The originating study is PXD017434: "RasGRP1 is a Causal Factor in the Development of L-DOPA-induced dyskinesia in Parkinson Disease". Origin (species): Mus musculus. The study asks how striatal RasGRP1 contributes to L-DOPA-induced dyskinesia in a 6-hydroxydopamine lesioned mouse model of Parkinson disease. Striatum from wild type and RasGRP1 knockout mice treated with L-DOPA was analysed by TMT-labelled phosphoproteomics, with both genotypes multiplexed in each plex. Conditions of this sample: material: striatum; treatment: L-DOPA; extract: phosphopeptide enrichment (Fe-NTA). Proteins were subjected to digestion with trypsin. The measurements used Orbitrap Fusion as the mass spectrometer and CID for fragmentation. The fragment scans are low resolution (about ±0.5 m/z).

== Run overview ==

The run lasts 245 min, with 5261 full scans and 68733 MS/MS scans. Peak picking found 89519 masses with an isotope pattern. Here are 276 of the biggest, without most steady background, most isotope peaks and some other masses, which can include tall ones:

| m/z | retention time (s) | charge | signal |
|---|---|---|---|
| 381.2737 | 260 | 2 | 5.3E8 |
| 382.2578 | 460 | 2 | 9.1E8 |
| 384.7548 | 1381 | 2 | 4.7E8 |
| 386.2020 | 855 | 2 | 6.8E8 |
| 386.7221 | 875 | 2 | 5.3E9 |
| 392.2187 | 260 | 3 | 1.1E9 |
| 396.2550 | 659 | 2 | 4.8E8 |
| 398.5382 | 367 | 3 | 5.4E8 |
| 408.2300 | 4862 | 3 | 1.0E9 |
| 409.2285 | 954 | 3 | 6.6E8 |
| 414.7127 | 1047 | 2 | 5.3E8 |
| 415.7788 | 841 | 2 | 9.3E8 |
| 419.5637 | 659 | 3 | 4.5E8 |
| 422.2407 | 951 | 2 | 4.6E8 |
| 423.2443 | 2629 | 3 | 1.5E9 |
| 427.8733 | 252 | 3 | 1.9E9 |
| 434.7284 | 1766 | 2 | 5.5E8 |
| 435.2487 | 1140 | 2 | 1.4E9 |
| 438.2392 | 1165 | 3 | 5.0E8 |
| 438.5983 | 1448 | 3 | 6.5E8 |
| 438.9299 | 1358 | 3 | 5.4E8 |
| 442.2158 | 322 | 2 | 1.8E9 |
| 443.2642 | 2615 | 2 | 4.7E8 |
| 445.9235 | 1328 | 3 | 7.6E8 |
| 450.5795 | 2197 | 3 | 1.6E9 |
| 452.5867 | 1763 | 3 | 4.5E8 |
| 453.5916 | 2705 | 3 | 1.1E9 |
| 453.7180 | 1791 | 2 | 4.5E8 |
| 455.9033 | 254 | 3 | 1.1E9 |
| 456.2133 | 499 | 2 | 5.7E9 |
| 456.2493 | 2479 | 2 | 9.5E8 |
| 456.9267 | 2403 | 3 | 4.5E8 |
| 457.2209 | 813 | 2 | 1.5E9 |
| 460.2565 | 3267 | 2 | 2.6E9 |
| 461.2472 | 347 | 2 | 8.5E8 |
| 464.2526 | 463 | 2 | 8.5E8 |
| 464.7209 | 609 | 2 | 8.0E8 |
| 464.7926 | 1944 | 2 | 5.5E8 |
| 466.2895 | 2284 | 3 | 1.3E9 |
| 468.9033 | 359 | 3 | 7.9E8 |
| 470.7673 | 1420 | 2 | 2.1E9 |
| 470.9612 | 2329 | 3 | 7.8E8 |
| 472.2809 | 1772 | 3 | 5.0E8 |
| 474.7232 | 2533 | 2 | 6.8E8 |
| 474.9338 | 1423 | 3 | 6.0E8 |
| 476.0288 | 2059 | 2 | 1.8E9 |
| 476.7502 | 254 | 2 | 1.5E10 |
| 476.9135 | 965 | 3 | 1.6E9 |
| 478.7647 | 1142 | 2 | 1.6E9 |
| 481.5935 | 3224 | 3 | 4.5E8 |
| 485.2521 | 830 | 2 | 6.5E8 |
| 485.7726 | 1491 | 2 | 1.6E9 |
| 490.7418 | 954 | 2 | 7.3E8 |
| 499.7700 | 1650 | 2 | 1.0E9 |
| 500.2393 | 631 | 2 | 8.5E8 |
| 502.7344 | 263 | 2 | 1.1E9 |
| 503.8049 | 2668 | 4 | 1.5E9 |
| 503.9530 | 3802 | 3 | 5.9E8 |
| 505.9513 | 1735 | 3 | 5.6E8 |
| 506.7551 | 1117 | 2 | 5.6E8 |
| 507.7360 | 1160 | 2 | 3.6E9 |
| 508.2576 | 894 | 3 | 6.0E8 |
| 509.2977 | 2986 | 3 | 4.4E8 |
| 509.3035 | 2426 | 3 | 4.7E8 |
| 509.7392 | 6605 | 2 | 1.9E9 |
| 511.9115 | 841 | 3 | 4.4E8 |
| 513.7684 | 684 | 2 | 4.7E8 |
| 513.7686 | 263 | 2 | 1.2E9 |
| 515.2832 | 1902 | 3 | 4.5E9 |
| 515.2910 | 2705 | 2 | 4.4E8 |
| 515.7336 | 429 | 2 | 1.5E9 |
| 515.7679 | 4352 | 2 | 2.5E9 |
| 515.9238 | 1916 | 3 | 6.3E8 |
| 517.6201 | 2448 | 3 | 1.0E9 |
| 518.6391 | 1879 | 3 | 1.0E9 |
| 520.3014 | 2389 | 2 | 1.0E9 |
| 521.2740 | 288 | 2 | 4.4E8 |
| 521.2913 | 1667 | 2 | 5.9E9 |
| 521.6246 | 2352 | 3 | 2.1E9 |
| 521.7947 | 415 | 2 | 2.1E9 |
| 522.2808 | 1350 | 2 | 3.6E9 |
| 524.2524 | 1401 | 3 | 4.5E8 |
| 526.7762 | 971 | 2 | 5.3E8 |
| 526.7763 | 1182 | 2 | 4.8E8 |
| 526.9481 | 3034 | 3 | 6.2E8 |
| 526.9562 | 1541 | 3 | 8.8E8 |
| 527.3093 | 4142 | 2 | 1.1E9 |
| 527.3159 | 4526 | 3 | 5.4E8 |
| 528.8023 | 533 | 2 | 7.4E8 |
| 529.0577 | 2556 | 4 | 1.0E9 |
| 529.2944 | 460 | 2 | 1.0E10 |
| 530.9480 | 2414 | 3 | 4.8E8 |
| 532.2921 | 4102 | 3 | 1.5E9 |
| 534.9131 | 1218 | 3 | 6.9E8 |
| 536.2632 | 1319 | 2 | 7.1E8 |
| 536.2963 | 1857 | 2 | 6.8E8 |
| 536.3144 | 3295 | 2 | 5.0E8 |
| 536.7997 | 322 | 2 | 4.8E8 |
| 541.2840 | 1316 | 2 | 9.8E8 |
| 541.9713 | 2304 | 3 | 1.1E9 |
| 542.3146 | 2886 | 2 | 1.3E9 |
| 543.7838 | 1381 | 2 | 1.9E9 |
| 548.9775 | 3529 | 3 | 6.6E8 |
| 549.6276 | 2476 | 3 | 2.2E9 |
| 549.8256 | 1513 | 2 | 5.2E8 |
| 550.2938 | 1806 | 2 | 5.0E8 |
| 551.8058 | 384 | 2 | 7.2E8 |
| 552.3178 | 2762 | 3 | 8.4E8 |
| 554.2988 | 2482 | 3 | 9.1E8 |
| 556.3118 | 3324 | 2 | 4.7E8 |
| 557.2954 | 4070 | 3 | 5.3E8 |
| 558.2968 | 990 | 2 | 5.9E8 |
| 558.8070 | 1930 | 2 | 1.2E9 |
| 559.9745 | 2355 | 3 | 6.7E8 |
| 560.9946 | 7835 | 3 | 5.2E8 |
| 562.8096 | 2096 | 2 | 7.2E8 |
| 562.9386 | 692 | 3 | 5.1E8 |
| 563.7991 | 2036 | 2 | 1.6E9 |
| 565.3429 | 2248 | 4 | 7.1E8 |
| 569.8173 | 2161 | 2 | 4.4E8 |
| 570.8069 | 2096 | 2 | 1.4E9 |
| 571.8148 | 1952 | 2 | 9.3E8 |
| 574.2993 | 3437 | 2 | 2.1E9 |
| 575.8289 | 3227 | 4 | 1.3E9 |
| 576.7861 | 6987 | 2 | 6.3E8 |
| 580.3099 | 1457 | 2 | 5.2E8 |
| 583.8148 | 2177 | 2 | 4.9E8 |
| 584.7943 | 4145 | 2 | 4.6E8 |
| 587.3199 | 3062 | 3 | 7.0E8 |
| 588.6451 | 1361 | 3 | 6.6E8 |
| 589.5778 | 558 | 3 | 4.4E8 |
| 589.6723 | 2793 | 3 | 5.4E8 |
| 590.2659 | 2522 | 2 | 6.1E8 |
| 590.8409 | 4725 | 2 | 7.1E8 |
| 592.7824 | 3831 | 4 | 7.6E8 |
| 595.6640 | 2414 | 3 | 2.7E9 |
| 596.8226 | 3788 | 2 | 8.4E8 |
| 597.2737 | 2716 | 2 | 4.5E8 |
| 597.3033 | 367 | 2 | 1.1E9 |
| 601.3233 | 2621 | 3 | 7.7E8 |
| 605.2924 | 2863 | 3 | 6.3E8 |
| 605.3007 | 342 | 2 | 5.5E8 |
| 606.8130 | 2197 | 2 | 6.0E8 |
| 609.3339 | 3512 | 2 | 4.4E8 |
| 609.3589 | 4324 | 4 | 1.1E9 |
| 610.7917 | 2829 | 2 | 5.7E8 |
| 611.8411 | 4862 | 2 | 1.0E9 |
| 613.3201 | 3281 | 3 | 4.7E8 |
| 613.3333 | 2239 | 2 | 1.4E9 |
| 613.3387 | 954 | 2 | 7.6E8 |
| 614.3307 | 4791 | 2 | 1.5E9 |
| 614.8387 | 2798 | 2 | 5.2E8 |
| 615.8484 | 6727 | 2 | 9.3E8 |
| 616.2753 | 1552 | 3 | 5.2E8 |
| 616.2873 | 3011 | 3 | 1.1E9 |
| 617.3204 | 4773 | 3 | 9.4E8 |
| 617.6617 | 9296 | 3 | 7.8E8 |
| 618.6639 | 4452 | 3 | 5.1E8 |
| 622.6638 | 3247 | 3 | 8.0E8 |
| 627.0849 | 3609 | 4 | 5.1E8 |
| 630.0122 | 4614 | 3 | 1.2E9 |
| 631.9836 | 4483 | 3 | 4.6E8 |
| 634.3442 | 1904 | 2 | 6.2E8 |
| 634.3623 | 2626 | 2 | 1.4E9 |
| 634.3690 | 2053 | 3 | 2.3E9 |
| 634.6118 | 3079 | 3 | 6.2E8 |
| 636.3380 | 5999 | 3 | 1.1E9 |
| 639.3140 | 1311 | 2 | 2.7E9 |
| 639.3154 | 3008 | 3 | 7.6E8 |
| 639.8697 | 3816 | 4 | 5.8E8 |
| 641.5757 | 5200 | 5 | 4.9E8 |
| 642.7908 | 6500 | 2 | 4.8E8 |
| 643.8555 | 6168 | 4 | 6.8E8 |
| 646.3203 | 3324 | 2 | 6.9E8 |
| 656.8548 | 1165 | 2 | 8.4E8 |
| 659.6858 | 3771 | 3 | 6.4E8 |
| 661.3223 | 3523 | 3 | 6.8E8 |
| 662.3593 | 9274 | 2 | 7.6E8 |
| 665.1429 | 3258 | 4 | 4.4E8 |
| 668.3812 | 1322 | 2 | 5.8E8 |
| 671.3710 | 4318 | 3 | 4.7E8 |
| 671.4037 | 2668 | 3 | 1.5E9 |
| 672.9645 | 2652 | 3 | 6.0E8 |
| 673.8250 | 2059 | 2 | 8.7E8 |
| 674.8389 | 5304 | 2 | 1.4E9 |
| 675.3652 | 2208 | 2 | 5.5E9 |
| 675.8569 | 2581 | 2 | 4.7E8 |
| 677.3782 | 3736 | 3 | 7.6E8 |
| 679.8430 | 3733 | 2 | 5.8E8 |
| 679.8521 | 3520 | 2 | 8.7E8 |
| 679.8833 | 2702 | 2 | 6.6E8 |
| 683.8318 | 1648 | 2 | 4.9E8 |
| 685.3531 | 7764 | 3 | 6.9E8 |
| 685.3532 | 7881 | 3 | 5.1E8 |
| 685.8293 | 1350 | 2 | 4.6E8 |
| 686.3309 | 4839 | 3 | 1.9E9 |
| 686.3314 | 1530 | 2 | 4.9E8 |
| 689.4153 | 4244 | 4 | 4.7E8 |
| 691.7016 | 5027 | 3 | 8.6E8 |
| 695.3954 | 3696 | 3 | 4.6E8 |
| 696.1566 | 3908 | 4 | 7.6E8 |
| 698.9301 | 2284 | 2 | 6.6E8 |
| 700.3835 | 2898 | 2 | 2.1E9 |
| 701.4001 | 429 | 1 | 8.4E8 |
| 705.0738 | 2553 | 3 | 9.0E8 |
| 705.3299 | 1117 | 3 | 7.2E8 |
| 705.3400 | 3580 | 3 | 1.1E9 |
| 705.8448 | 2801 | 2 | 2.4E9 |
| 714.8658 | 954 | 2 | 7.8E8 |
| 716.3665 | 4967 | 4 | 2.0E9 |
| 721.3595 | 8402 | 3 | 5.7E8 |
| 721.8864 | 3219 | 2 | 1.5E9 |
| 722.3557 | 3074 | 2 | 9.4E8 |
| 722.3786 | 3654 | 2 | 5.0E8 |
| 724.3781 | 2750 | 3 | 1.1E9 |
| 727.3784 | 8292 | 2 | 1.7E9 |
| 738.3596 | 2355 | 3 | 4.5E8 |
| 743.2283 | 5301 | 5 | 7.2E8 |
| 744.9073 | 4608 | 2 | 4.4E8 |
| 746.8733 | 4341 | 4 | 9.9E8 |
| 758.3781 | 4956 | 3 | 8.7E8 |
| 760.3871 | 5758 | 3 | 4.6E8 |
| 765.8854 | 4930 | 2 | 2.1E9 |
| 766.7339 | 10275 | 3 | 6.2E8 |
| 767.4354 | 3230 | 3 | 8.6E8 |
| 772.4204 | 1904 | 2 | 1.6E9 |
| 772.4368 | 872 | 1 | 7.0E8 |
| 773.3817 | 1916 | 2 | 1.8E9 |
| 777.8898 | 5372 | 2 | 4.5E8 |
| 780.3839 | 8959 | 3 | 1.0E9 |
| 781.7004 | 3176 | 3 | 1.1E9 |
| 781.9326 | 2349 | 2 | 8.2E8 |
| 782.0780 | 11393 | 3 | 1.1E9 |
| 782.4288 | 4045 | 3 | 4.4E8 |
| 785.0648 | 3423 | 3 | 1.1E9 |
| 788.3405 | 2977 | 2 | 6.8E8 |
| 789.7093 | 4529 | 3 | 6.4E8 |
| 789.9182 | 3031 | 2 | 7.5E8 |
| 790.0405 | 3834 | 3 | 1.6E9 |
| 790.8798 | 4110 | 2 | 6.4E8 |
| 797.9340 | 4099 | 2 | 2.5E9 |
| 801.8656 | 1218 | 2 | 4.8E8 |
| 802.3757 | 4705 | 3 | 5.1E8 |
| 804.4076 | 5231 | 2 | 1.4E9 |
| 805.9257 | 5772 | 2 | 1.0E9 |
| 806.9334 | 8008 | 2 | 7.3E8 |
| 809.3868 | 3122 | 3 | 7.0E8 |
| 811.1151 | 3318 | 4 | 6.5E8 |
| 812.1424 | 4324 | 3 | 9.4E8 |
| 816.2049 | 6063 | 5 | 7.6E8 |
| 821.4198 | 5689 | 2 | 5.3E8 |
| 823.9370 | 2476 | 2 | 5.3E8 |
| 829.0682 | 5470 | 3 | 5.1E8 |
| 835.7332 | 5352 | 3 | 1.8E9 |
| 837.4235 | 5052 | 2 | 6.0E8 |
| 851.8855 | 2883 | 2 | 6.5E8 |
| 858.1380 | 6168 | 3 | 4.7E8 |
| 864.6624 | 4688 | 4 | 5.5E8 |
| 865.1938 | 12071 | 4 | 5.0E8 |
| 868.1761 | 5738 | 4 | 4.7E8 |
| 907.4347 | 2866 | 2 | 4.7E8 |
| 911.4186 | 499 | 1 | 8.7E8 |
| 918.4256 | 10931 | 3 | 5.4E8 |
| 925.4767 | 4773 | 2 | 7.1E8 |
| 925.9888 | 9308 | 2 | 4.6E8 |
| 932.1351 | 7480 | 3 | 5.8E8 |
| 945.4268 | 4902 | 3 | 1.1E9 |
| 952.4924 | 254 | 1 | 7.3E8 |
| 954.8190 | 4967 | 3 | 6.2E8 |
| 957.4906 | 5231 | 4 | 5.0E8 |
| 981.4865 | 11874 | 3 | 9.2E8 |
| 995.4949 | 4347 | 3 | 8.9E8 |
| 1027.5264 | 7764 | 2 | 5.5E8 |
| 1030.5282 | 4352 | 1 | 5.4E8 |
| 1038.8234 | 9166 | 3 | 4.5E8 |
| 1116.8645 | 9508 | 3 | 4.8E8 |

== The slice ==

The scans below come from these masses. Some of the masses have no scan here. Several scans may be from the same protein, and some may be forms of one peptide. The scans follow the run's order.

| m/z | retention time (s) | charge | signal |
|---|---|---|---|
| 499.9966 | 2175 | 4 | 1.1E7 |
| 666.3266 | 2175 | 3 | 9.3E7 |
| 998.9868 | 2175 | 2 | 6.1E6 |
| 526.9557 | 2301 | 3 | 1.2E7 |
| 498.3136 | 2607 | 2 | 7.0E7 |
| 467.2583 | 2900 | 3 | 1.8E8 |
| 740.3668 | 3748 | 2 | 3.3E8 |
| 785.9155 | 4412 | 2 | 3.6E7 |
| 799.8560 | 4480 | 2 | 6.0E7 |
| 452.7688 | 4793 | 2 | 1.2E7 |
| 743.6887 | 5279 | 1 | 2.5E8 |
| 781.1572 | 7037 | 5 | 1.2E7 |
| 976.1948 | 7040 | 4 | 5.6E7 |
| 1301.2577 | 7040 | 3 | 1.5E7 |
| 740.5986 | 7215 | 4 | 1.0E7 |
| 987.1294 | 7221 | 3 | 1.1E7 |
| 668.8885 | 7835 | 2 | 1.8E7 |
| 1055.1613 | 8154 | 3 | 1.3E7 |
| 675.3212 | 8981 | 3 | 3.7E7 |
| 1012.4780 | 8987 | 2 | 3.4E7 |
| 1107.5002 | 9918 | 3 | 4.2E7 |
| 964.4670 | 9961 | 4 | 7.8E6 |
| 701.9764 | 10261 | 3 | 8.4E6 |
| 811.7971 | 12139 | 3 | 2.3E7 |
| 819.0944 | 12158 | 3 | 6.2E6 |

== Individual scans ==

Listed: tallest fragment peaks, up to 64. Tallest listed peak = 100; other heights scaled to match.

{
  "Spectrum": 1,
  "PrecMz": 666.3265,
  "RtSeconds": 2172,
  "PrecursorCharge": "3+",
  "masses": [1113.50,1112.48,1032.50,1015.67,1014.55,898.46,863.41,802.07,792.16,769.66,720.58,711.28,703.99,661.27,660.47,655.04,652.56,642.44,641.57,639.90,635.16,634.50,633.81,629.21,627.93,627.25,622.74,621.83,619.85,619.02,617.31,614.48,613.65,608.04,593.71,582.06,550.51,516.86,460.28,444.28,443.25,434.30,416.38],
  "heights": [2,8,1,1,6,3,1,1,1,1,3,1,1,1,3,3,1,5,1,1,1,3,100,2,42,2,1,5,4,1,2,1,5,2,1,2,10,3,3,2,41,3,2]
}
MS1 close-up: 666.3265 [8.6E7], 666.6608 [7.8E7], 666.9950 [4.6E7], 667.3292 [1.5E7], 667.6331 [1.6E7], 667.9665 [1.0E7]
Peak identities:
  416.38 y3
  434.30 y7-H2O++
  443.25 y7++
  460.28 b2
  550.51 y9++
  608.04 y10++
  633.81 precursor-H3PO4+++
  642.44 y5
  660.47 precursor-H2O+++
  720.58 y12-H3PO4++
  898.46 b5
  1014.55 b7-H3PO4
  1015.67 b7-H3PO4 isotope
  1112.48 b7
  1113.50 b7 isotope
Top candidate: [TMT6plex]-TES[Phospho]RDVDSRPEIQR
ID confidence: 90%
Runners-up: [TMT6plex]-T[Phospho]ESRDVDSRPEIQR (confidence 5%)
The fragments leave the site open.

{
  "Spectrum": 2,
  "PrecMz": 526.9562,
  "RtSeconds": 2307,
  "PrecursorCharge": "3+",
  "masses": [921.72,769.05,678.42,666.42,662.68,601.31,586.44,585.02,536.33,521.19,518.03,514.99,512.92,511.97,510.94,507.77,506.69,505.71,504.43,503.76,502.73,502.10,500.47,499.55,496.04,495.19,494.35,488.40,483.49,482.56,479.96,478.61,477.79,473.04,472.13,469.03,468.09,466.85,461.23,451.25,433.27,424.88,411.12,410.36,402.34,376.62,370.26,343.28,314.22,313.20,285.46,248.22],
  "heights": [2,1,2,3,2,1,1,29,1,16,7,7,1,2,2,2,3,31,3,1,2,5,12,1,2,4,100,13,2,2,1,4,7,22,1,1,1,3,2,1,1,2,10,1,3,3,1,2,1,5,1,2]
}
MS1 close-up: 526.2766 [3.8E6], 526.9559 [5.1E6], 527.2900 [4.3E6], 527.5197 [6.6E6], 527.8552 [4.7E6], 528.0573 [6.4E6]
Peak identities: -
Top candidate: no reliable match

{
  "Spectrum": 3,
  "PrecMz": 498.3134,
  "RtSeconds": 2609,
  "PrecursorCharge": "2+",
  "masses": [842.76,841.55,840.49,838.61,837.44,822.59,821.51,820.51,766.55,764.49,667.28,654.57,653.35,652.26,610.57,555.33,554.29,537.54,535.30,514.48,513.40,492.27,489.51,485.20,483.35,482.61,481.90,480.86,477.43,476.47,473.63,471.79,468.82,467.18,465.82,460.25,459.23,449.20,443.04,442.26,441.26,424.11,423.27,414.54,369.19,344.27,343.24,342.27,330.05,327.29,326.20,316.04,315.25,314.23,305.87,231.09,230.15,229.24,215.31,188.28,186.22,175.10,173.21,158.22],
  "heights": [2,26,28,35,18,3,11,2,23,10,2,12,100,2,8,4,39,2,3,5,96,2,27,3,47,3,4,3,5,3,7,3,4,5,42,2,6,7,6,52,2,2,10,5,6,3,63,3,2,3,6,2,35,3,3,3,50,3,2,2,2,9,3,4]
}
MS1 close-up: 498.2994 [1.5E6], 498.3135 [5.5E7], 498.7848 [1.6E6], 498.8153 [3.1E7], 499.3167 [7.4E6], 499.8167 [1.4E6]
Peak identities:
  175.10 y1
  315.25 a1
  343.24 b1
  369.19 y4-NH3
  442.26 b2
  483.35 y5
  489.51 precursor-H2O++
  513.40 b3
  514.48 b3 isotope
  554.29 y6
  555.33 y6 isotope
  610.57 b4
  653.35 y7
  764.49 b6
  821.51 b7
  822.59 b7 isotope
Top candidate: [TMT6plex]-IVAPPGGR
ID confidence: 90%

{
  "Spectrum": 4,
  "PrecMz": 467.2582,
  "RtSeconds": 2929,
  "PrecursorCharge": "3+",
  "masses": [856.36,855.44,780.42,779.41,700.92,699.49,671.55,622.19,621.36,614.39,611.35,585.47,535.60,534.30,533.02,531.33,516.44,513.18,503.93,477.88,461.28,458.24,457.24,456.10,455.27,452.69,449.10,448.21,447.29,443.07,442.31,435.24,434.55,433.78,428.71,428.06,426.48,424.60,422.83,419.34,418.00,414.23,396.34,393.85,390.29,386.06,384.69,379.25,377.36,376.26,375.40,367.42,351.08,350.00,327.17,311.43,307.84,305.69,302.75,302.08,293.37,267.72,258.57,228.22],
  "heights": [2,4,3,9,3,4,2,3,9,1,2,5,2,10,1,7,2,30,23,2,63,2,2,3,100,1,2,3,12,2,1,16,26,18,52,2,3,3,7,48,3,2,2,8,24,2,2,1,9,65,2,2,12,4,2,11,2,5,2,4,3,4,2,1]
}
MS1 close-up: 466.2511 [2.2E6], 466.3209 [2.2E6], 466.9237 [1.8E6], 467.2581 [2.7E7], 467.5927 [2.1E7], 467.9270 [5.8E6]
Peak identities:
  267.72 y3++
  302.08 y4-H3PO4++
  305.69 b4-H2O++
  351.08 y4++
  376.26 y1
  377.36 y1 isotope
  428.71 b7-H3PO4++
  433.78 b6++
  434.55 precursor-H3PO4+++
  435.24 y6++
  447.29 y2
  448.21 y2 isotope
  461.28 precursor-H2O+++
  503.93 b8-H2O++
  513.18 b8++ or b3-H2O
  531.33 b3
  534.30 y3
  699.49 b5
  855.44 b7-H3PO4
  856.36 b7-H3PO4 isotope
Top candidate: [TMT6plex]-TVTPAS[Phospho]SAK[TMT6plex]
ID confidence: 75%
Runners-up: [TMT6plex]-TVTPASS[Phospho]AK[TMT6plex] (confidence 15%); [TMT6plex]-TVT[Phospho]PASSAK[TMT6plex] (confidence 10%)
The fragments leave the site open.

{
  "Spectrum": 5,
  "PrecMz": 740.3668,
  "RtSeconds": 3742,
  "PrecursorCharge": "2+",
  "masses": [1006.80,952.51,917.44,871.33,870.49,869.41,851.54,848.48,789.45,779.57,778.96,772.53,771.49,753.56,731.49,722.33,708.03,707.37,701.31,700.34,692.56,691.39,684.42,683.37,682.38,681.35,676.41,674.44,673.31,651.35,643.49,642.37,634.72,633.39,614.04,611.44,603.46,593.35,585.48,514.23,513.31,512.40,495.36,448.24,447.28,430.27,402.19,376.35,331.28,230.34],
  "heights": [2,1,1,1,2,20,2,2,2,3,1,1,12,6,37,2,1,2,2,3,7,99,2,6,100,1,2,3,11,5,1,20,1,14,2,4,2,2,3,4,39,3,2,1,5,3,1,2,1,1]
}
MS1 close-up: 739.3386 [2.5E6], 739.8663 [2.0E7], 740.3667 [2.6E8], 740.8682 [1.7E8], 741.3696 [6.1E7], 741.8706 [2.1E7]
Peak identities:
  447.28 y2
  448.24 y2 isotope
  513.31 b3-H3PO4
  514.23 b3-H3PO4 isotope
  603.46 y4-H3PO4
  611.44 b3
  674.44 y5-H3PO4
  681.35 b5-H3PO4
  691.39 precursor-H3PO4++
  731.49 precursor-H2O++
  771.49 y6-H3PO4
  772.53 y6-H3PO4 isotope
  779.57 b5
  869.41 y6
  870.49 y6 isotope
  952.51 y7-H3PO4
Top candidate: [TMT6plex]-TVT[Phospho]PASS[Phospho]AK[TMT6plex]
ID confidence: 70%
Runners-up: [TMT6plex]-TVT[Phospho]PAS[Phospho]SAK[TMT6plex] (confidence 30%)
The fragments leave the site open.

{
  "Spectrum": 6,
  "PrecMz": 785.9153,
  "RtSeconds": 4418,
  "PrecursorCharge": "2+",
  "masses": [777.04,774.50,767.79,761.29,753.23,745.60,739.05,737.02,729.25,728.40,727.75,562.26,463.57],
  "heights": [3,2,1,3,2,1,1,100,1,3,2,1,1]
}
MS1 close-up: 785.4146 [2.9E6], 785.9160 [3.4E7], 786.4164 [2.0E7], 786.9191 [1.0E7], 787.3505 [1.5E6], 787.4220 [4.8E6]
Peak identities:
  737.02 precursor-H3PO4++
  777.04 precursor-H2O++
Top candidate: [TMT6plex]-AGQENIS[Phospho]VSK[TMT6plex]
ID confidence: 85%
Runners-up: [TMT6plex]-AGQENISVS[Phospho]K[TMT6plex] (confidence 5%)
The fragments leave the site open.

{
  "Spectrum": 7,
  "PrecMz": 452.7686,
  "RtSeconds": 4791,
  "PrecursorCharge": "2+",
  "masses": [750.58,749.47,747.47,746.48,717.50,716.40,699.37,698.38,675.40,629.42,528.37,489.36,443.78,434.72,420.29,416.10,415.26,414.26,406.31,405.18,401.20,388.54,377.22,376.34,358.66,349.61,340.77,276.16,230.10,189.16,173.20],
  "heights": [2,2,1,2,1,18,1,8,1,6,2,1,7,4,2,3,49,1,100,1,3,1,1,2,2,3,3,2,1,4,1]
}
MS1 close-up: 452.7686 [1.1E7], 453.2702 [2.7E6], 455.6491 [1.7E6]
Peak identities:
  189.16 y2
  276.16 y3
  415.26 b2
  416.10 b2 isotope
  443.78 precursor-H2O++
  528.37 b3
  629.42 b4
  698.38 b5-H2O
  716.40 b5
  717.50 b5 isotope
Top candidate: [TMT6plex]-ANITSLG
ID confidence: 80%

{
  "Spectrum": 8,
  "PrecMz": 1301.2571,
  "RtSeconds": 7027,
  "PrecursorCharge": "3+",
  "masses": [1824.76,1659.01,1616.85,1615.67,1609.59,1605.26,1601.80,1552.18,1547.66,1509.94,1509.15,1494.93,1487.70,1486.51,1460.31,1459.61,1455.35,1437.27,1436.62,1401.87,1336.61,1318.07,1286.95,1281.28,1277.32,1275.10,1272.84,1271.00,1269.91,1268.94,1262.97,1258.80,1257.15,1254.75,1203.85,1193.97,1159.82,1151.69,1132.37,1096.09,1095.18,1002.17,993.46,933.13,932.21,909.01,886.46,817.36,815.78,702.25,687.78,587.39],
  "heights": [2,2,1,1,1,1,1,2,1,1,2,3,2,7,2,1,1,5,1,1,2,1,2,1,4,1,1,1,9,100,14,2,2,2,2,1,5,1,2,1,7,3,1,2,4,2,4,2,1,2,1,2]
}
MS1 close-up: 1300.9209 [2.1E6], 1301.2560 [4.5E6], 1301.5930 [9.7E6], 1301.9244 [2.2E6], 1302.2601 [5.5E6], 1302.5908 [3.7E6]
Peak identities:
  587.39 b4
  702.25 b5
  817.36 b6
  886.46 y6
  909.01 y12++
  932.21 b7
  933.13 b7 isotope
  1002.17 y14++
  1095.18 y16++
  1159.82 y17++
  1268.94 precursor-H3PO4+++
  1486.51 b13-H3PO4
  1487.70 b13-H3PO4 isotope
  1552.18 y25-H3PO4++
Top candidate: [TMT6plex]-GGQDDDDAETGLT[Phospho]EGEGEGEEEK[TMT6plex]EPENLGK[TMT6plex]
ID confidence: 50%
Runners-up: [TMT6plex]-GGQDDDDAET[Phospho]GLTEGEGEGEEEK[TMT6plex]EPENLGK[TMT6plex] (confidence 40%)
The fragments leave the site open.

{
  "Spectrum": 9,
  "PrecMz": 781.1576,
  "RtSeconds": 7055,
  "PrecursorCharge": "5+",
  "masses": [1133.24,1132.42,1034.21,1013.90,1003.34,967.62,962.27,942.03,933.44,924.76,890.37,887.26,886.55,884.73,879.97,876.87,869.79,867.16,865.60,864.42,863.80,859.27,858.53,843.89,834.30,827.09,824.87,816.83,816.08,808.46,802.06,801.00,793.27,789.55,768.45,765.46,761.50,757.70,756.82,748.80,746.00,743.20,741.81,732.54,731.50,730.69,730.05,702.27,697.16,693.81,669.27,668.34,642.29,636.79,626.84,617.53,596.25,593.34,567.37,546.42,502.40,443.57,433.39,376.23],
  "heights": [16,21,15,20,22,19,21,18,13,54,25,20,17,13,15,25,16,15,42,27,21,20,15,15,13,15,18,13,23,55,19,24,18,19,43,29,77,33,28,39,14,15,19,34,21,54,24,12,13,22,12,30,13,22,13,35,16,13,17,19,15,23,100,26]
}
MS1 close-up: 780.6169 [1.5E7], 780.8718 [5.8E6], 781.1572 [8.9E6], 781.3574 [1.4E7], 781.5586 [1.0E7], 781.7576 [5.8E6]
Peak identities:
  376.23 y1
  433.39 y2
  546.42 y3
  702.27 b5
  730.69 y16+++
  761.50 precursor-H3PO4^5
  789.55 y5
  816.08 y10++
  886.55 y6
  1003.34 b8
  1132.42 b9
  1133.24 b9 isotope
Top candidate: [TMT6plex]-GGQDDDDAET[Phospho]GLTEGEGEGEEEK[TMT6plex]EPENLGK[TMT6plex]
ID confidence: 50%
Runners-up: [TMT6plex]-GGQDDDDAETGLT[Phospho]EGEGEGEEEK[TMT6plex]EPENLGK[TMT6plex] (confidence 35%)
The fragments leave the site open.

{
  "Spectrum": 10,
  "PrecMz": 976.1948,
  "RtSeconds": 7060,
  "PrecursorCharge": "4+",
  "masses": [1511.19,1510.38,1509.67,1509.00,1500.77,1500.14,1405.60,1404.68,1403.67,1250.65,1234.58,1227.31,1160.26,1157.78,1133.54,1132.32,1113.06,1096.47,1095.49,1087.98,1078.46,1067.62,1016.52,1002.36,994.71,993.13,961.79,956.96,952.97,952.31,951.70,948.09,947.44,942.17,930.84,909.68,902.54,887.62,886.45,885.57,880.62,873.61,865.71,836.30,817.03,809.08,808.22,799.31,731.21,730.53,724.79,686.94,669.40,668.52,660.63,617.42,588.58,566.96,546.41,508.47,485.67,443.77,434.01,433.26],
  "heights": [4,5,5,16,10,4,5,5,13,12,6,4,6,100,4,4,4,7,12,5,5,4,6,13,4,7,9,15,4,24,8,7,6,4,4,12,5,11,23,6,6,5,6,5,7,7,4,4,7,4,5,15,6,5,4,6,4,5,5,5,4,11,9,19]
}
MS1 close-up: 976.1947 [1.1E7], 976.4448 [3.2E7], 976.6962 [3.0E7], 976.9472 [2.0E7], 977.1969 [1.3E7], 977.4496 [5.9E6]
Peak identities:
  433.26 y2
  443.77 y6++
  546.41 y3
  686.94 y8++
  799.31 b6-H2O
  886.45 y6
  887.62 y6 isotope
  1002.36 y14++
  1095.49 y16++
  1132.32 b9
  1403.67 b12
  1404.68 b12 isotope
  1509.00 b24++
Top candidate: [TMT6plex]-GGQDDDDAETGLT[Phospho]EGEGEGEEEK[TMT6plex]EPENLGK[TMT6plex]
ID confidence: 75%
Runners-up: [TMT6plex]-GGQDDDDAET[Phospho]GLTEGEGEGEEEK[TMT6plex]EPENLGK[TMT6plex] (confidence 15%)
The fragments leave the site open.

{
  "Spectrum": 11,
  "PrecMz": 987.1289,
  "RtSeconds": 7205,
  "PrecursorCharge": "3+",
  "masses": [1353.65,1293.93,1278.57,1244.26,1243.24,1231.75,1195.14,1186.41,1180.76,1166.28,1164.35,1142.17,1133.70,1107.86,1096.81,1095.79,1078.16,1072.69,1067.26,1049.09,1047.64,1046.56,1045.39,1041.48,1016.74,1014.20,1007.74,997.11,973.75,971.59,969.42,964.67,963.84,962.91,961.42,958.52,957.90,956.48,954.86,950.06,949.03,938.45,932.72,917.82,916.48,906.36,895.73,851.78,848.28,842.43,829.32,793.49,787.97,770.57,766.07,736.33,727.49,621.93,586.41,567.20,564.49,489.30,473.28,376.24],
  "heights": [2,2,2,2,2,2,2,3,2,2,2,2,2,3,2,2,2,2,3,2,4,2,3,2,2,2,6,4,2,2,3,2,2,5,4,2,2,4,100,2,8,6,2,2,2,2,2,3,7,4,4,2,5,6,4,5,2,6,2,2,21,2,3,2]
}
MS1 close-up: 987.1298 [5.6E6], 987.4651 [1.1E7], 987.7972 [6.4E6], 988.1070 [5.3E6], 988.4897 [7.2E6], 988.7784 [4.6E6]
Peak identities:
  473.28 b2
  564.49 y6++
  770.57 y5
  848.28 b5
  954.86 precursor-H3PO4+++
  1007.74 y14-H3PO4++
Top candidate: [TMT6plex]-QDEMDES[Phospho]DDDLDDK[TMT6plex]PSPIK[TMT6plex]
ID confidence: 99%

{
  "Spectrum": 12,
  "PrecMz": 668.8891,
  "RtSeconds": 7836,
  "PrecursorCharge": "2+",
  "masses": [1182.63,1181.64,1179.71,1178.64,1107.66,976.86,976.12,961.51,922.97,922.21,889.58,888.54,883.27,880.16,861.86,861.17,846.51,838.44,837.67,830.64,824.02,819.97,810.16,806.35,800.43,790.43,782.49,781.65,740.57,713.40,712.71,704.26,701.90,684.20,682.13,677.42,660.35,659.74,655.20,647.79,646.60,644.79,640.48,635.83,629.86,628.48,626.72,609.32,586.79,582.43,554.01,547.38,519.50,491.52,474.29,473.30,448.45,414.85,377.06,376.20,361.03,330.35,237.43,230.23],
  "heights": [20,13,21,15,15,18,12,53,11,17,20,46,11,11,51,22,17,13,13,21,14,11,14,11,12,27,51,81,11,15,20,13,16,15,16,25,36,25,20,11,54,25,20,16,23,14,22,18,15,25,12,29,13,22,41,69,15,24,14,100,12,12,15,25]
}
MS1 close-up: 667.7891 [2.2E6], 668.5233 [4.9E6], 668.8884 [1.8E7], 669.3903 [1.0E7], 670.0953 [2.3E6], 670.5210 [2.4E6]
Peak identities:
  361.03 b1
  376.20 y1
  377.06 y1 isotope
  448.45 b2
  473.30 y2-H2O
  491.52 y2
  547.38 b3
  677.42 y3
  790.43 y4
  846.51 b5
  961.51 b6
Top candidate: [TMT6plex]-MSVIWDK[TMT6plex]
ID confidence: 95%

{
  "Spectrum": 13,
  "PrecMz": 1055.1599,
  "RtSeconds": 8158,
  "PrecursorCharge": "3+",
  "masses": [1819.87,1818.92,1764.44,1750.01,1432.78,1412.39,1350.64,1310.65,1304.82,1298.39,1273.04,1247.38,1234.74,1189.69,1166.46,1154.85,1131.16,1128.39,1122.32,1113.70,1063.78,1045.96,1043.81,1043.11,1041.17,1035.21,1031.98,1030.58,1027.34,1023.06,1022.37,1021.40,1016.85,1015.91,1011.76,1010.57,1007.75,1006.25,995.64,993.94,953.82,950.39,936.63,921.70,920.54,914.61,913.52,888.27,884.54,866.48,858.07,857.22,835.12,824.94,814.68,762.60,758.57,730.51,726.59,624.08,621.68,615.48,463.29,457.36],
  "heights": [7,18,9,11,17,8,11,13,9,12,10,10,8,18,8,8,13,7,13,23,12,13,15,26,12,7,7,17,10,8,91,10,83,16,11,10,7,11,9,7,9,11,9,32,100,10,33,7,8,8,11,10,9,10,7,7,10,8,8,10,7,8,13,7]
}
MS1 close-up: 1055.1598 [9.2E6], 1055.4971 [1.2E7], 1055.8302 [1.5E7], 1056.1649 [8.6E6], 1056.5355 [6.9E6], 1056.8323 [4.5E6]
Peak identities:
  457.36 b6++
  463.29 y2
  758.57 y12++
  814.68 b5
  824.94 b13++
  913.52 b6
  914.61 b6 isotope
  920.54 y7
  921.70 y7 isotope
  1007.75 b16++
  1022.37 precursor-H3PO4+++
  1023.06 b17-H3PO4++
  1113.70 b18-H2O++
  1122.32 b19-H3PO4++
  1166.46 y20-H2O++
  1189.69 b8
  1247.38 y22-H3PO4++
  1304.82 b9
  1432.78 b11
  1750.01 b14
  1818.92 b15-H3PO4
  1819.87 b15-H3PO4 isotope
Top candidate: [TMT6plex]-QSQIQVFEDGADTTS[Phospho]PETPDSSASK[TMT6plex]
ID confidence: 80%
Runners-up: [TMT6plex]-QSQIQVFEDGADTTSPET[Phospho]PDSSASK[TMT6plex] (confidence 10%); [TMT6plex]-QSQIQVFEDGADTT[Phospho]SPETPDSSASK[TMT6plex] (confidence 5%)
The fragments leave the site open.

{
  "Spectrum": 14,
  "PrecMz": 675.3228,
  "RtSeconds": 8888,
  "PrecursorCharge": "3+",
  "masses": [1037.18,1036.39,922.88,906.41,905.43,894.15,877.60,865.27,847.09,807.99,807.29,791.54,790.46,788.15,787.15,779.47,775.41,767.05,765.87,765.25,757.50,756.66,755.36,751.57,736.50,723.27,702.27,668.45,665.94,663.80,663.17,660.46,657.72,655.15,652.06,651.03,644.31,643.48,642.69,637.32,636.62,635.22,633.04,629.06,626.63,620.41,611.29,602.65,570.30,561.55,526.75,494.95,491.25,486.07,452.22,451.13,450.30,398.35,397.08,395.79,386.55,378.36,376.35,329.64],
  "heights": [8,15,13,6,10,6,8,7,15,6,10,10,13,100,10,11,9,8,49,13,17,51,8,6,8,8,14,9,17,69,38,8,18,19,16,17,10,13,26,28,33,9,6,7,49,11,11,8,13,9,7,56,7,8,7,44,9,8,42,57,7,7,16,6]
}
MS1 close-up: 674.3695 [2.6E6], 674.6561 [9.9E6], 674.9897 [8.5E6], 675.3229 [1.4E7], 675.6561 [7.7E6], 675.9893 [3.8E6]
Peak identities:
  376.35 y1
  395.79 y5++ or b7++
  397.08 b4-H3PO4
  491.25 y2
  494.95 y7++ or b4
  642.69 precursor-H3PO4+++
  668.45 y10++
  765.87 y12++
  790.46 y5
  905.43 b8
  906.41 b8 isotope
  1036.39 b9
Top candidate: [Acetyl]-SALT[Phospho]PPTDMPTPTTDK[TMT6plex]
ID confidence: 45%
Runners-up: [Acetyl]-S[Phospho]ALTPPTDMPTPTTDK[TMT6plex] (confidence 40%); [Acetyl]-SALTPPT[Phospho]DMPTPTTDK[TMT6plex] (confidence 10%)
The fragments leave the site open.

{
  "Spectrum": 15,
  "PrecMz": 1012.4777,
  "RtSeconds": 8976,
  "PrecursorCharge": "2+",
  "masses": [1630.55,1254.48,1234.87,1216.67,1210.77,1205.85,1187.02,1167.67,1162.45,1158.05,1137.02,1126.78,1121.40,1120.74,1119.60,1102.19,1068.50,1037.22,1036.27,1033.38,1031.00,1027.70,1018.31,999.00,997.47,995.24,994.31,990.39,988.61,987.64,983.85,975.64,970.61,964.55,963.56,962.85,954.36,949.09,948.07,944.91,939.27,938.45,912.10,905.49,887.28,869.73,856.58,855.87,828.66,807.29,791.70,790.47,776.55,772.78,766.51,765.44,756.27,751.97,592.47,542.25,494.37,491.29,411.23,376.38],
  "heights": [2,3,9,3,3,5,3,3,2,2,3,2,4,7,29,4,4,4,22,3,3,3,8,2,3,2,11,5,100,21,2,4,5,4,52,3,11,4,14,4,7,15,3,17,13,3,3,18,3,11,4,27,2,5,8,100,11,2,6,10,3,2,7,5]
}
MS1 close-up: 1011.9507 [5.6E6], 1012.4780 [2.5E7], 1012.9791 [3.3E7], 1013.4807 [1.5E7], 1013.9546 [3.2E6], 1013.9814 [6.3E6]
Peak identities:
  376.38 y1
  491.29 y2
  494.37 b5-H3PO4
  765.44 y12++
  790.47 b7 or y5
  807.29 y13-H3PO4++ or b8-H3PO4
  855.87 y13++
  887.28 b8-H2O
  905.49 b8
  938.45 b9-H3PO4
  939.27 b9-H3PO4 isotope
  948.07 y15++
  963.56 precursor-H3PO4++
  970.61 y7-H2O
  988.61 y7
  1018.31 b9-H2O
  1036.27 b9
  1037.22 b9 isotope
  1119.60 y8
  1120.74 y8 isotope
  1234.87 y9
Top candidate: [Acetyl]-SALT[Phospho]PPTDMPTPTTDK[TMT6plex]
ID confidence: 95%

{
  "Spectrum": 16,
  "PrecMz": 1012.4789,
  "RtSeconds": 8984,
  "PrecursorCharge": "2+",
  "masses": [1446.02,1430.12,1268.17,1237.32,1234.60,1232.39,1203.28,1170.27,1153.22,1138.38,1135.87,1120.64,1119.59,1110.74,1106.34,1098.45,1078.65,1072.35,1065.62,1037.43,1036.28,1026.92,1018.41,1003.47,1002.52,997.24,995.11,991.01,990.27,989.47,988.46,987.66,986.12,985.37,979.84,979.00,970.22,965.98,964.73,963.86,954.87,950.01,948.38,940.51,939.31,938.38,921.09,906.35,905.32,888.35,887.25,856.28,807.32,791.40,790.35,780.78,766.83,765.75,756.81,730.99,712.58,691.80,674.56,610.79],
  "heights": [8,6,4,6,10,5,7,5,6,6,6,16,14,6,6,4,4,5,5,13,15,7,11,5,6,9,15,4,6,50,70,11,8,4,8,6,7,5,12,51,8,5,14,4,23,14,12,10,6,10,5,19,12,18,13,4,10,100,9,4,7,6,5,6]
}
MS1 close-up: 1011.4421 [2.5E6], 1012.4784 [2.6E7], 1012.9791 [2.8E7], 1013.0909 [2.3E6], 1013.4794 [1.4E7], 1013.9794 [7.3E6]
The same precursor as scan 15 and at about the same time. Shared peaks include scan 15's b8, b9, y7, y8, y12++, y13++ and y15++.
Peak identities:
  765.75 y12++
  790.35 b7 or y5
  807.32 b8-H3PO4
  856.28 y13++
  887.25 b8-H2O
  905.32 b8
  938.38 b9-H3PO4
  948.38 y15++
  963.86 precursor-H3PO4++
  988.46 y7
  989.47 y7 isotope
  1018.41 b9-H2O
  1036.28 b9
  1037.43 b9 isotope
  1119.59 y8
  1234.60 y9 or b11
Top candidate: [Acetyl]-SALT[Phospho]PPTDMPTPTTDK[TMT6plex]
ID confidence: 65%
Runners-up: [Acetyl]-S[Phospho]ALTPPTDMPTPTTDK[TMT6plex] (confidence 20%); [Acetyl]-SALTPPT[Phospho]DMPTPTTDK[TMT6plex] (confidence 5%)
The fragments leave the site open.

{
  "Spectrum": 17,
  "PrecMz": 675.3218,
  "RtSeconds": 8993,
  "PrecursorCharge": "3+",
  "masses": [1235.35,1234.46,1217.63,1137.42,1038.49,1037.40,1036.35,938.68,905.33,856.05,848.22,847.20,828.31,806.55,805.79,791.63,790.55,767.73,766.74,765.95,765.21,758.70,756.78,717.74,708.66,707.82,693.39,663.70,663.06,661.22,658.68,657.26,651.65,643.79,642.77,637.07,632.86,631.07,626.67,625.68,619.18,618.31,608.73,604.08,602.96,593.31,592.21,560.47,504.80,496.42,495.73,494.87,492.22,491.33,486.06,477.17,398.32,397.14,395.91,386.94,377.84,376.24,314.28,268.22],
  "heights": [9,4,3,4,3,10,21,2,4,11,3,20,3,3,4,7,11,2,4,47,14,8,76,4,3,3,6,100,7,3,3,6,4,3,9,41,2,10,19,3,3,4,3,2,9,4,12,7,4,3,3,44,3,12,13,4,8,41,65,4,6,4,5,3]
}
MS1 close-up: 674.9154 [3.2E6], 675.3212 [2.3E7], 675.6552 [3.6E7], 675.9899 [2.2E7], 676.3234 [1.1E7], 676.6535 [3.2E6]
Same neutral mass as scan 15, at another charge and at about the same time. A modification may sit on another residue here, which would move the fragments between the two sites. Shared peaks include that scan's b8, b9, y1, y2 and y13++.
Peak identities:
  314.28 b3
  376.24 y1
  395.91 y5++ or b7++
  491.33 y2
  492.22 y2 isotope
  494.87 y7++
  560.47 y8++
  592.21 y3
  593.31 y3 isotope
  642.77 precursor-H3PO4+++
  693.39 y4
  756.78 y11++
  790.55 y5
  791.63 y5 isotope
  847.20 y13-H2O++
  856.05 y13++
  905.33 b8
  1036.35 b9
  1037.40 b9 isotope
Top candidate: [Acetyl]-SALTPPT[Phospho]DMPTPTTDK[TMT6plex]
ID confidence: 85%
Runners-up: [Acetyl]-SALT[Phospho]PPTDMPTPTTDK[TMT6plex] (confidence 10%)
The fragments leave the site open.

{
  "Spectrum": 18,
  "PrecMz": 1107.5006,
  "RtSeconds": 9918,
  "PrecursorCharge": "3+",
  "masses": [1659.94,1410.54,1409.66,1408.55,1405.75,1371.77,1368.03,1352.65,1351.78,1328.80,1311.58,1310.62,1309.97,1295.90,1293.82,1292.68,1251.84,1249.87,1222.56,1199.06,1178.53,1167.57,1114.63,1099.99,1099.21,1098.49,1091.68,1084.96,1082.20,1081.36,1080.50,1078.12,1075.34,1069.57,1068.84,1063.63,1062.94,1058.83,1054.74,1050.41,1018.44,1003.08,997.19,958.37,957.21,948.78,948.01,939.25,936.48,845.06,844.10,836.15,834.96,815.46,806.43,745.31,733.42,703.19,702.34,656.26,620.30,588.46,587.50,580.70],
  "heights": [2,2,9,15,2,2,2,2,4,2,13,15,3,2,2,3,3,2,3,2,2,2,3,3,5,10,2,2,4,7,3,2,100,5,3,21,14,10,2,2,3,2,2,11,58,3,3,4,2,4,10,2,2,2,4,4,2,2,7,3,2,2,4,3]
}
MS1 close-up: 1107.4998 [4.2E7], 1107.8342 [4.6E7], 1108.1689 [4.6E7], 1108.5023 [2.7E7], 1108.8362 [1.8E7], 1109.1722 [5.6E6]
Peak identities:
  587.50 b3
  702.34 b4
  703.19 b4 isotope
  815.46 b5
  834.96 y14-H2O++
  844.10 y14++
  948.01 y16-H2O++
  957.21 y16++
  1058.83 b17-H3PO4++
  1062.94 y18++
  1098.49 b17-H2O++ or b8-H3PO4
  1222.56 y10
  1351.78 y11
  1352.65 y11 isotope
  1408.55 b10
  1409.66 b10 isotope
Top candidate: [TMT6plex]-ELDDIS[Phospho]LTPDPEPTHEDPNYLMANER
ID confidence: 60%
Runners-up: [TMT6plex]-ELDDISLT[Phospho]PDPEPTHEDPNYLMANER (confidence 40%)
The fragments leave the site open.

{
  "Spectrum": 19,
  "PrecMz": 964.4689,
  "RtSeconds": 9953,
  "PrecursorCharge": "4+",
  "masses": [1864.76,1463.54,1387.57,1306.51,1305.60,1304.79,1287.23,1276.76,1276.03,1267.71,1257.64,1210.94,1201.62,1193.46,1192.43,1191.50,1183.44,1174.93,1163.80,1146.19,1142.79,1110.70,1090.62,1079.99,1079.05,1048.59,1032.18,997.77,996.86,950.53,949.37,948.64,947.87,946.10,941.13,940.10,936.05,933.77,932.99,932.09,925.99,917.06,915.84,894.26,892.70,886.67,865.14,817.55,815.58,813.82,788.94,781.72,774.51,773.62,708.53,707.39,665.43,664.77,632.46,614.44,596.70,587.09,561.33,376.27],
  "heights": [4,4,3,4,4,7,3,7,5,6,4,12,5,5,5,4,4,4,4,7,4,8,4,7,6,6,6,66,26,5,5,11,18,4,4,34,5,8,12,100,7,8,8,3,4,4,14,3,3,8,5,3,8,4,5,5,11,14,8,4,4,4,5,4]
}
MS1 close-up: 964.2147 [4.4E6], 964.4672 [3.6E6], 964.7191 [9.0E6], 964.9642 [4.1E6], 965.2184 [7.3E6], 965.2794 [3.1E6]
Peak identities:
  614.44 b4
  665.43 y16+++
  815.58 b6
  865.14 y14++
  932.09 b15++
  940.10 precursor-H3PO4++++
  996.86 y16++
  1090.62 y10
  1110.70 y18++
  1146.19 y19++
  1191.50 b9
  1201.62 y20-H2O++
  1210.94 y20++
  1276.03 y21++
  1304.79 b10
  1305.60 b10 isotope
Top candidate: [TMT6plex]-NVGNNSFNDIMEANLPS[Phospho]PSPK[TMT6plex]PTPSSDMTVR
ID confidence: 75%
Runners-up: [TMT6plex]-NVGNNSFNDIMEANLPSPS[Phospho]PK[TMT6plex]PTPSSDMTVR (confidence 10%)
The fragments leave the site open.

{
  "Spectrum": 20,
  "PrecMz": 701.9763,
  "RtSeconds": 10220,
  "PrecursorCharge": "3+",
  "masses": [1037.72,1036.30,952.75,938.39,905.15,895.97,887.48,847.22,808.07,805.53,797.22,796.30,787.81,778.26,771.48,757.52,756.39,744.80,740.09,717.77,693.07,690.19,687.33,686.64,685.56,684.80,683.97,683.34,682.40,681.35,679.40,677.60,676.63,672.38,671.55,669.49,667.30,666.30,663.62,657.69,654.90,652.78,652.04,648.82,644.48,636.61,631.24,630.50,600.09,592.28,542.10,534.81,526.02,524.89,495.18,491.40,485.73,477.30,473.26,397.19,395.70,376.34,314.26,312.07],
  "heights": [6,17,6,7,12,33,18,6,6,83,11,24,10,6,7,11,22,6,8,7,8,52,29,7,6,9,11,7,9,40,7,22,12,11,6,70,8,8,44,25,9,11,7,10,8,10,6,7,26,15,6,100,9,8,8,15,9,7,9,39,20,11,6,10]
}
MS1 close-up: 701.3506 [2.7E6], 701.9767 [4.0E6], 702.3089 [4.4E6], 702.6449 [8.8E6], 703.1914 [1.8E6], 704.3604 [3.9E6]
Against scan 17, the neutral mass is about 79.96 Da heavier. The peaks in common include that scan's b3, b8, b9, y1 and y2. Shifted by that mass, divided by the ion's charge: scan 17's y7++ to 534.81, y8++ to 600.09, y13++ to 895.97.
Peak identities:
  314.26 b3
  376.34 y1
  395.70 y5++ or b7++
  397.19 b4-H3PO4
  473.26 y2-H2O
  491.40 y2
  495.18 b4
  534.81 y7++
  592.28 y3 or b5
  600.09 y8++
  648.82 b11-H2O++ or y9-H2O++
  669.49 precursor-H3PO4+++
  805.53 y12++
  895.97 y13++
  905.15 b8
  938.39 b9-H3PO4
  1036.30 b9
Top candidate: [Acetyl]-SALT[Phospho]PPTDMPT[Phospho]PTTDK[TMT6plex]
ID confidence: 75%
Runners-up: [Acetyl]-S[Phospho]ALTPPTDMPT[Phospho]PTTDK[TMT6plex] (confidence 10%); [Acetyl]-SALTPPT[Phospho]DMPT[Phospho]PTTDK[TMT6plex] (confidence 10%)
The fragments leave the site open.

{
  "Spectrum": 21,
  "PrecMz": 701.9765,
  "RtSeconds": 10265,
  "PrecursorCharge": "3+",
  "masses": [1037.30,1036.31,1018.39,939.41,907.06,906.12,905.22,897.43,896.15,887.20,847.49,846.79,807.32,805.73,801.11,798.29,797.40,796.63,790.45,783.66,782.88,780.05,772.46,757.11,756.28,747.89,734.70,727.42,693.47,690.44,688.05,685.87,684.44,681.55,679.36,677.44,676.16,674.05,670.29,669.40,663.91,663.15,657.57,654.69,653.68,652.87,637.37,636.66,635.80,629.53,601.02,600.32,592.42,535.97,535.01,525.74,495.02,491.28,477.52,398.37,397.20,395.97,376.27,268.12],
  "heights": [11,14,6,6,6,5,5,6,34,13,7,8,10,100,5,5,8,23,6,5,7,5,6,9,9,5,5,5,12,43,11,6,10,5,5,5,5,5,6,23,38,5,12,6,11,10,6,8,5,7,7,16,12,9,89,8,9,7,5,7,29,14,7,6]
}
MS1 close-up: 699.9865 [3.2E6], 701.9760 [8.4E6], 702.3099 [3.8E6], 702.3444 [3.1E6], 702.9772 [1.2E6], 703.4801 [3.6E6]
Compared with scan 17, the neutral mass is about 79.96 Da heavier. Shared peaks include scan 17's b9, y1, y2, y3 and y4. Moved by the same mass, divided by the ion's charge: that scan's y7++ to 535.01, y8++ to 600.32, y13++ to 896.15.
Peak identities:
  376.27 y1
  395.97 y5++ or b7++
  397.20 b4-H3PO4
  398.37 b4-H3PO4 isotope
  491.28 y2
  495.02 b4
  535.01 y7++
  592.42 y3
  600.32 y8++
  669.40 precursor-H3PO4+++
  693.47 y4
  796.63 y12-H2O++
  805.73 y12++
  807.32 b14++ or b8-H3PO4
  896.15 y13++
  1036.31 b9
  1037.30 b9 isotope
Top candidate: [Acetyl]-SALT[Phospho]PPTDMPT[Phospho]PTTDK[TMT6plex]
ID confidence: 75%
Runners-up: [Acetyl]-S[Phospho]ALTPPTDMPT[Phospho]PTTDK[TMT6plex] (confidence 20%); [Acetyl]-SALTPPT[Phospho]DMPT[Phospho]PTTDK[TMT6plex] (confidence 5%)
The fragments leave the site open.

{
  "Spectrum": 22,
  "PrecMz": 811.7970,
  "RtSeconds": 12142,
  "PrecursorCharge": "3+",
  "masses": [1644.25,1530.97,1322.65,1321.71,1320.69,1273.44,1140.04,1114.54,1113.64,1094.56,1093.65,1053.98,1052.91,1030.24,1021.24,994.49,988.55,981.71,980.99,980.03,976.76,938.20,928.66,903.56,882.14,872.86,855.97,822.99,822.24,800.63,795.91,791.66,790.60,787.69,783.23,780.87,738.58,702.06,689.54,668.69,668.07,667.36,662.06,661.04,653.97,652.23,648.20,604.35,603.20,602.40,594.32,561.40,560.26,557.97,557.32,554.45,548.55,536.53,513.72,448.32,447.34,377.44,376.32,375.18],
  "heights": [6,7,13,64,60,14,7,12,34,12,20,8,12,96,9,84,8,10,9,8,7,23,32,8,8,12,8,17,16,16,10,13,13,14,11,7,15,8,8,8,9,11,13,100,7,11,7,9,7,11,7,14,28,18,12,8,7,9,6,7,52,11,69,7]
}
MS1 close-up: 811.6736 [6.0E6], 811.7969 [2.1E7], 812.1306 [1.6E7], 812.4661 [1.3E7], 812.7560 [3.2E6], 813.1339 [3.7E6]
Peak identities: -
Top candidate: unknown

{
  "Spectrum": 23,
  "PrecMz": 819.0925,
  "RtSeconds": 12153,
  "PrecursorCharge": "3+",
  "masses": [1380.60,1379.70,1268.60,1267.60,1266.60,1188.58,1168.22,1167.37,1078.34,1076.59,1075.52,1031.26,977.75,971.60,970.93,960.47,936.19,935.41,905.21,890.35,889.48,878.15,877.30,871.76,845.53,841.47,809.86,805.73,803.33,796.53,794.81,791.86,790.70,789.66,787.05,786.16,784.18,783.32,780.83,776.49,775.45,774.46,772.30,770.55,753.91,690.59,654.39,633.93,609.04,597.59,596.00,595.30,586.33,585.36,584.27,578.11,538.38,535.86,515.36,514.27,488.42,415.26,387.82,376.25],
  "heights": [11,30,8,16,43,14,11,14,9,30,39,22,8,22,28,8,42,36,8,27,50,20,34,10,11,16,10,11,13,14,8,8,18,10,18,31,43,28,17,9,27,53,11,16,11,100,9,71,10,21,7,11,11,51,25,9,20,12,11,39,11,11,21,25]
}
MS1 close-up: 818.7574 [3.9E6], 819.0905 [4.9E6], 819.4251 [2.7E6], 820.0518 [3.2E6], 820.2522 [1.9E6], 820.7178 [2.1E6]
Peak identities:
  376.25 y1
  387.82 y5++
  538.38 y7++
  584.27 b9++
  633.93 b10++
  690.59 b11++
  774.46 y5
  775.45 y5 isotope
  783.32 b12++
  786.16 precursor-H3PO4+++
  841.47 b7-H3PO4
  889.48 y6
  890.35 y6 isotope
  935.41 y14++
  1075.52 y7
  1076.59 y7 isotope
  1188.58 y8
  1266.60 b10
  1267.60 b10 isotope
  1379.70 b11
  1380.60 b11 isotope
Top candidate: [TMT6plex]-ISVGS[Phospho]DADLVIWDPDSVK[TMT6plex] at M+1
ID confidence: 80%
Runners-up: [TMT6plex]-IS[Phospho]VGSDADLVIWDPDSVK[TMT6plex] at M+1 (confidence 15%)
The fragments leave the site open.

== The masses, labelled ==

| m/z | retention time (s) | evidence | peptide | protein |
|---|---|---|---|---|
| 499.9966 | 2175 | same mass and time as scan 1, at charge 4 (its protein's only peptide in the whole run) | [TMT6plex]-TES[Phospho]RDVDSRPEIQR (site uncertain) | Cmtm4 (rests on one peptide) |
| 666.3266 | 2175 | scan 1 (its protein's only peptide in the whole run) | [TMT6plex]-TES[Phospho]RDVDSRPEIQR (site uncertain) | Cmtm4 (rests on one peptide) |
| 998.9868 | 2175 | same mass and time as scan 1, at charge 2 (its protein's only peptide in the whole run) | [TMT6plex]-TES[Phospho]RDVDSRPEIQR (site uncertain) | Cmtm4 (rests on one peptide) |
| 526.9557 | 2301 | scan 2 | no label | - |
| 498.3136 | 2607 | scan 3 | [TMT6plex]-IVAPPGGR | Dpysl2 (or a close relative) |
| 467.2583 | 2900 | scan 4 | [TMT6plex]-TVTPAS[Phospho]SAK[TMT6plex] (site uncertain) | Dpysl2 |
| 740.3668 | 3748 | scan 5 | [TMT6plex]-TVT[Phospho]PASS[Phospho]AK[TMT6plex] (site uncertain) | Dpysl2 |
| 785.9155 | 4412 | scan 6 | [TMT6plex]-AGQENIS[Phospho]VSK[TMT6plex] (site uncertain) | Atp1a2 |
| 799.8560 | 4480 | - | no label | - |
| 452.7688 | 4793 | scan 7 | [TMT6plex]-ANITSLG (uncertain) | Dpysl2, if the peptide is right |
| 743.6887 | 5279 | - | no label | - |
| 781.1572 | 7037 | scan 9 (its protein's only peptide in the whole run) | [TMT6plex]-GGQDDDDAET[Phospho]GLTEGEGEGEEEK[TMT6plex]EPENLGK[TMT6plex] (site uncertain) | Syt2 (rests on one peptide) |
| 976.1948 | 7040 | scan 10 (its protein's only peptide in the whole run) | [TMT6plex]-GGQDDDDAETGLT[Phospho]EGEGEGEEEK[TMT6plex]EPENLGK[TMT6plex] (site uncertain) | Syt2 (rests on one peptide) |
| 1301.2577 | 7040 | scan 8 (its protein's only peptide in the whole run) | [TMT6plex]-GGQDDDDAETGLT[Phospho]EGEGEGEEEK[TMT6plex]EPENLGK[TMT6plex] (site uncertain) | Syt2 (rests on one peptide) |
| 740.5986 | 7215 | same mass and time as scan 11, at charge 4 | [TMT6plex]-QDEMDES[Phospho]DDDLDDK[TMT6plex]PSPIK[TMT6plex] | Asap1 |
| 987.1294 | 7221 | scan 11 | [TMT6plex]-QDEMDES[Phospho]DDDLDDK[TMT6plex]PSPIK[TMT6plex] | Asap1 |
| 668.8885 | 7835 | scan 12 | [TMT6plex]-MSVIWDK[TMT6plex] | Dpysl2 (or a close relative) |
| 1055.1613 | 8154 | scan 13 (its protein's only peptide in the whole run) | [TMT6plex]-QSQIQVFEDGADTTS[Phospho]PETPDSSASK[TMT6plex] (site uncertain) | Dctn1 (rests on one peptide) |
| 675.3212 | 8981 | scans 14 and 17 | [Acetyl]-SALTPPT[Phospho]DMPTPTTDK[TMT6plex] (site uncertain) | Rufy3 |
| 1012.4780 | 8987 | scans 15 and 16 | [Acetyl]-SALT[Phospho]PPTDMPTPTTDK[TMT6plex] | Rufy3 |
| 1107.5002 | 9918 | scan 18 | [TMT6plex]-ELDDIS[Phospho]LTPDPEPTHEDPNYLMANER (site uncertain) | Rufy3 |
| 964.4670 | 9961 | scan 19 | [TMT6plex]-NVGNNSFNDIMEANLPS[Phospho]PSPK[TMT6plex]PTPSSDMTVR (site uncertain) | Asap1 |
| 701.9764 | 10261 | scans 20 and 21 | [Acetyl]-SALT[Phospho]PPTDMPT[Phospho]PTTDK[TMT6plex] (site uncertain) | Rufy3 |
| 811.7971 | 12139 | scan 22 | no label | - |
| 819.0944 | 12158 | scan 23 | [TMT6plex]-ISVGS[Phospho]DADLVIWDPDSVK[TMT6plex] at M+1 (site uncertain) | Dpysl2 |

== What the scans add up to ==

- Scans 3, 4, 5, 12 and 23: 4 peptides of Dihydropyrimidinase-related protein 2 (Dpysl2, O08553). These scans cover residues 362-368, 401-418, 512-520 and 558-565 of its 572 residues. 2 of the peptides could also come from a close relative. Scan 7 may belong here too.
- Scans 11 and 19: 2 peptides of Arf-GAP with SH3 domain, ANK repeat and PH domain-containing protein 1 (Asap1, Q9QWY8). These scans cover residues 524-554 and 726-744 of its 1147 residues.
- Scans 14, 15, 16, 17, 18, 20 and 21: 2 peptides of Protein RUFY3 (Rufy3, Q9D394). These scans cover residues 2-17 and 44-69 of its 469 residues.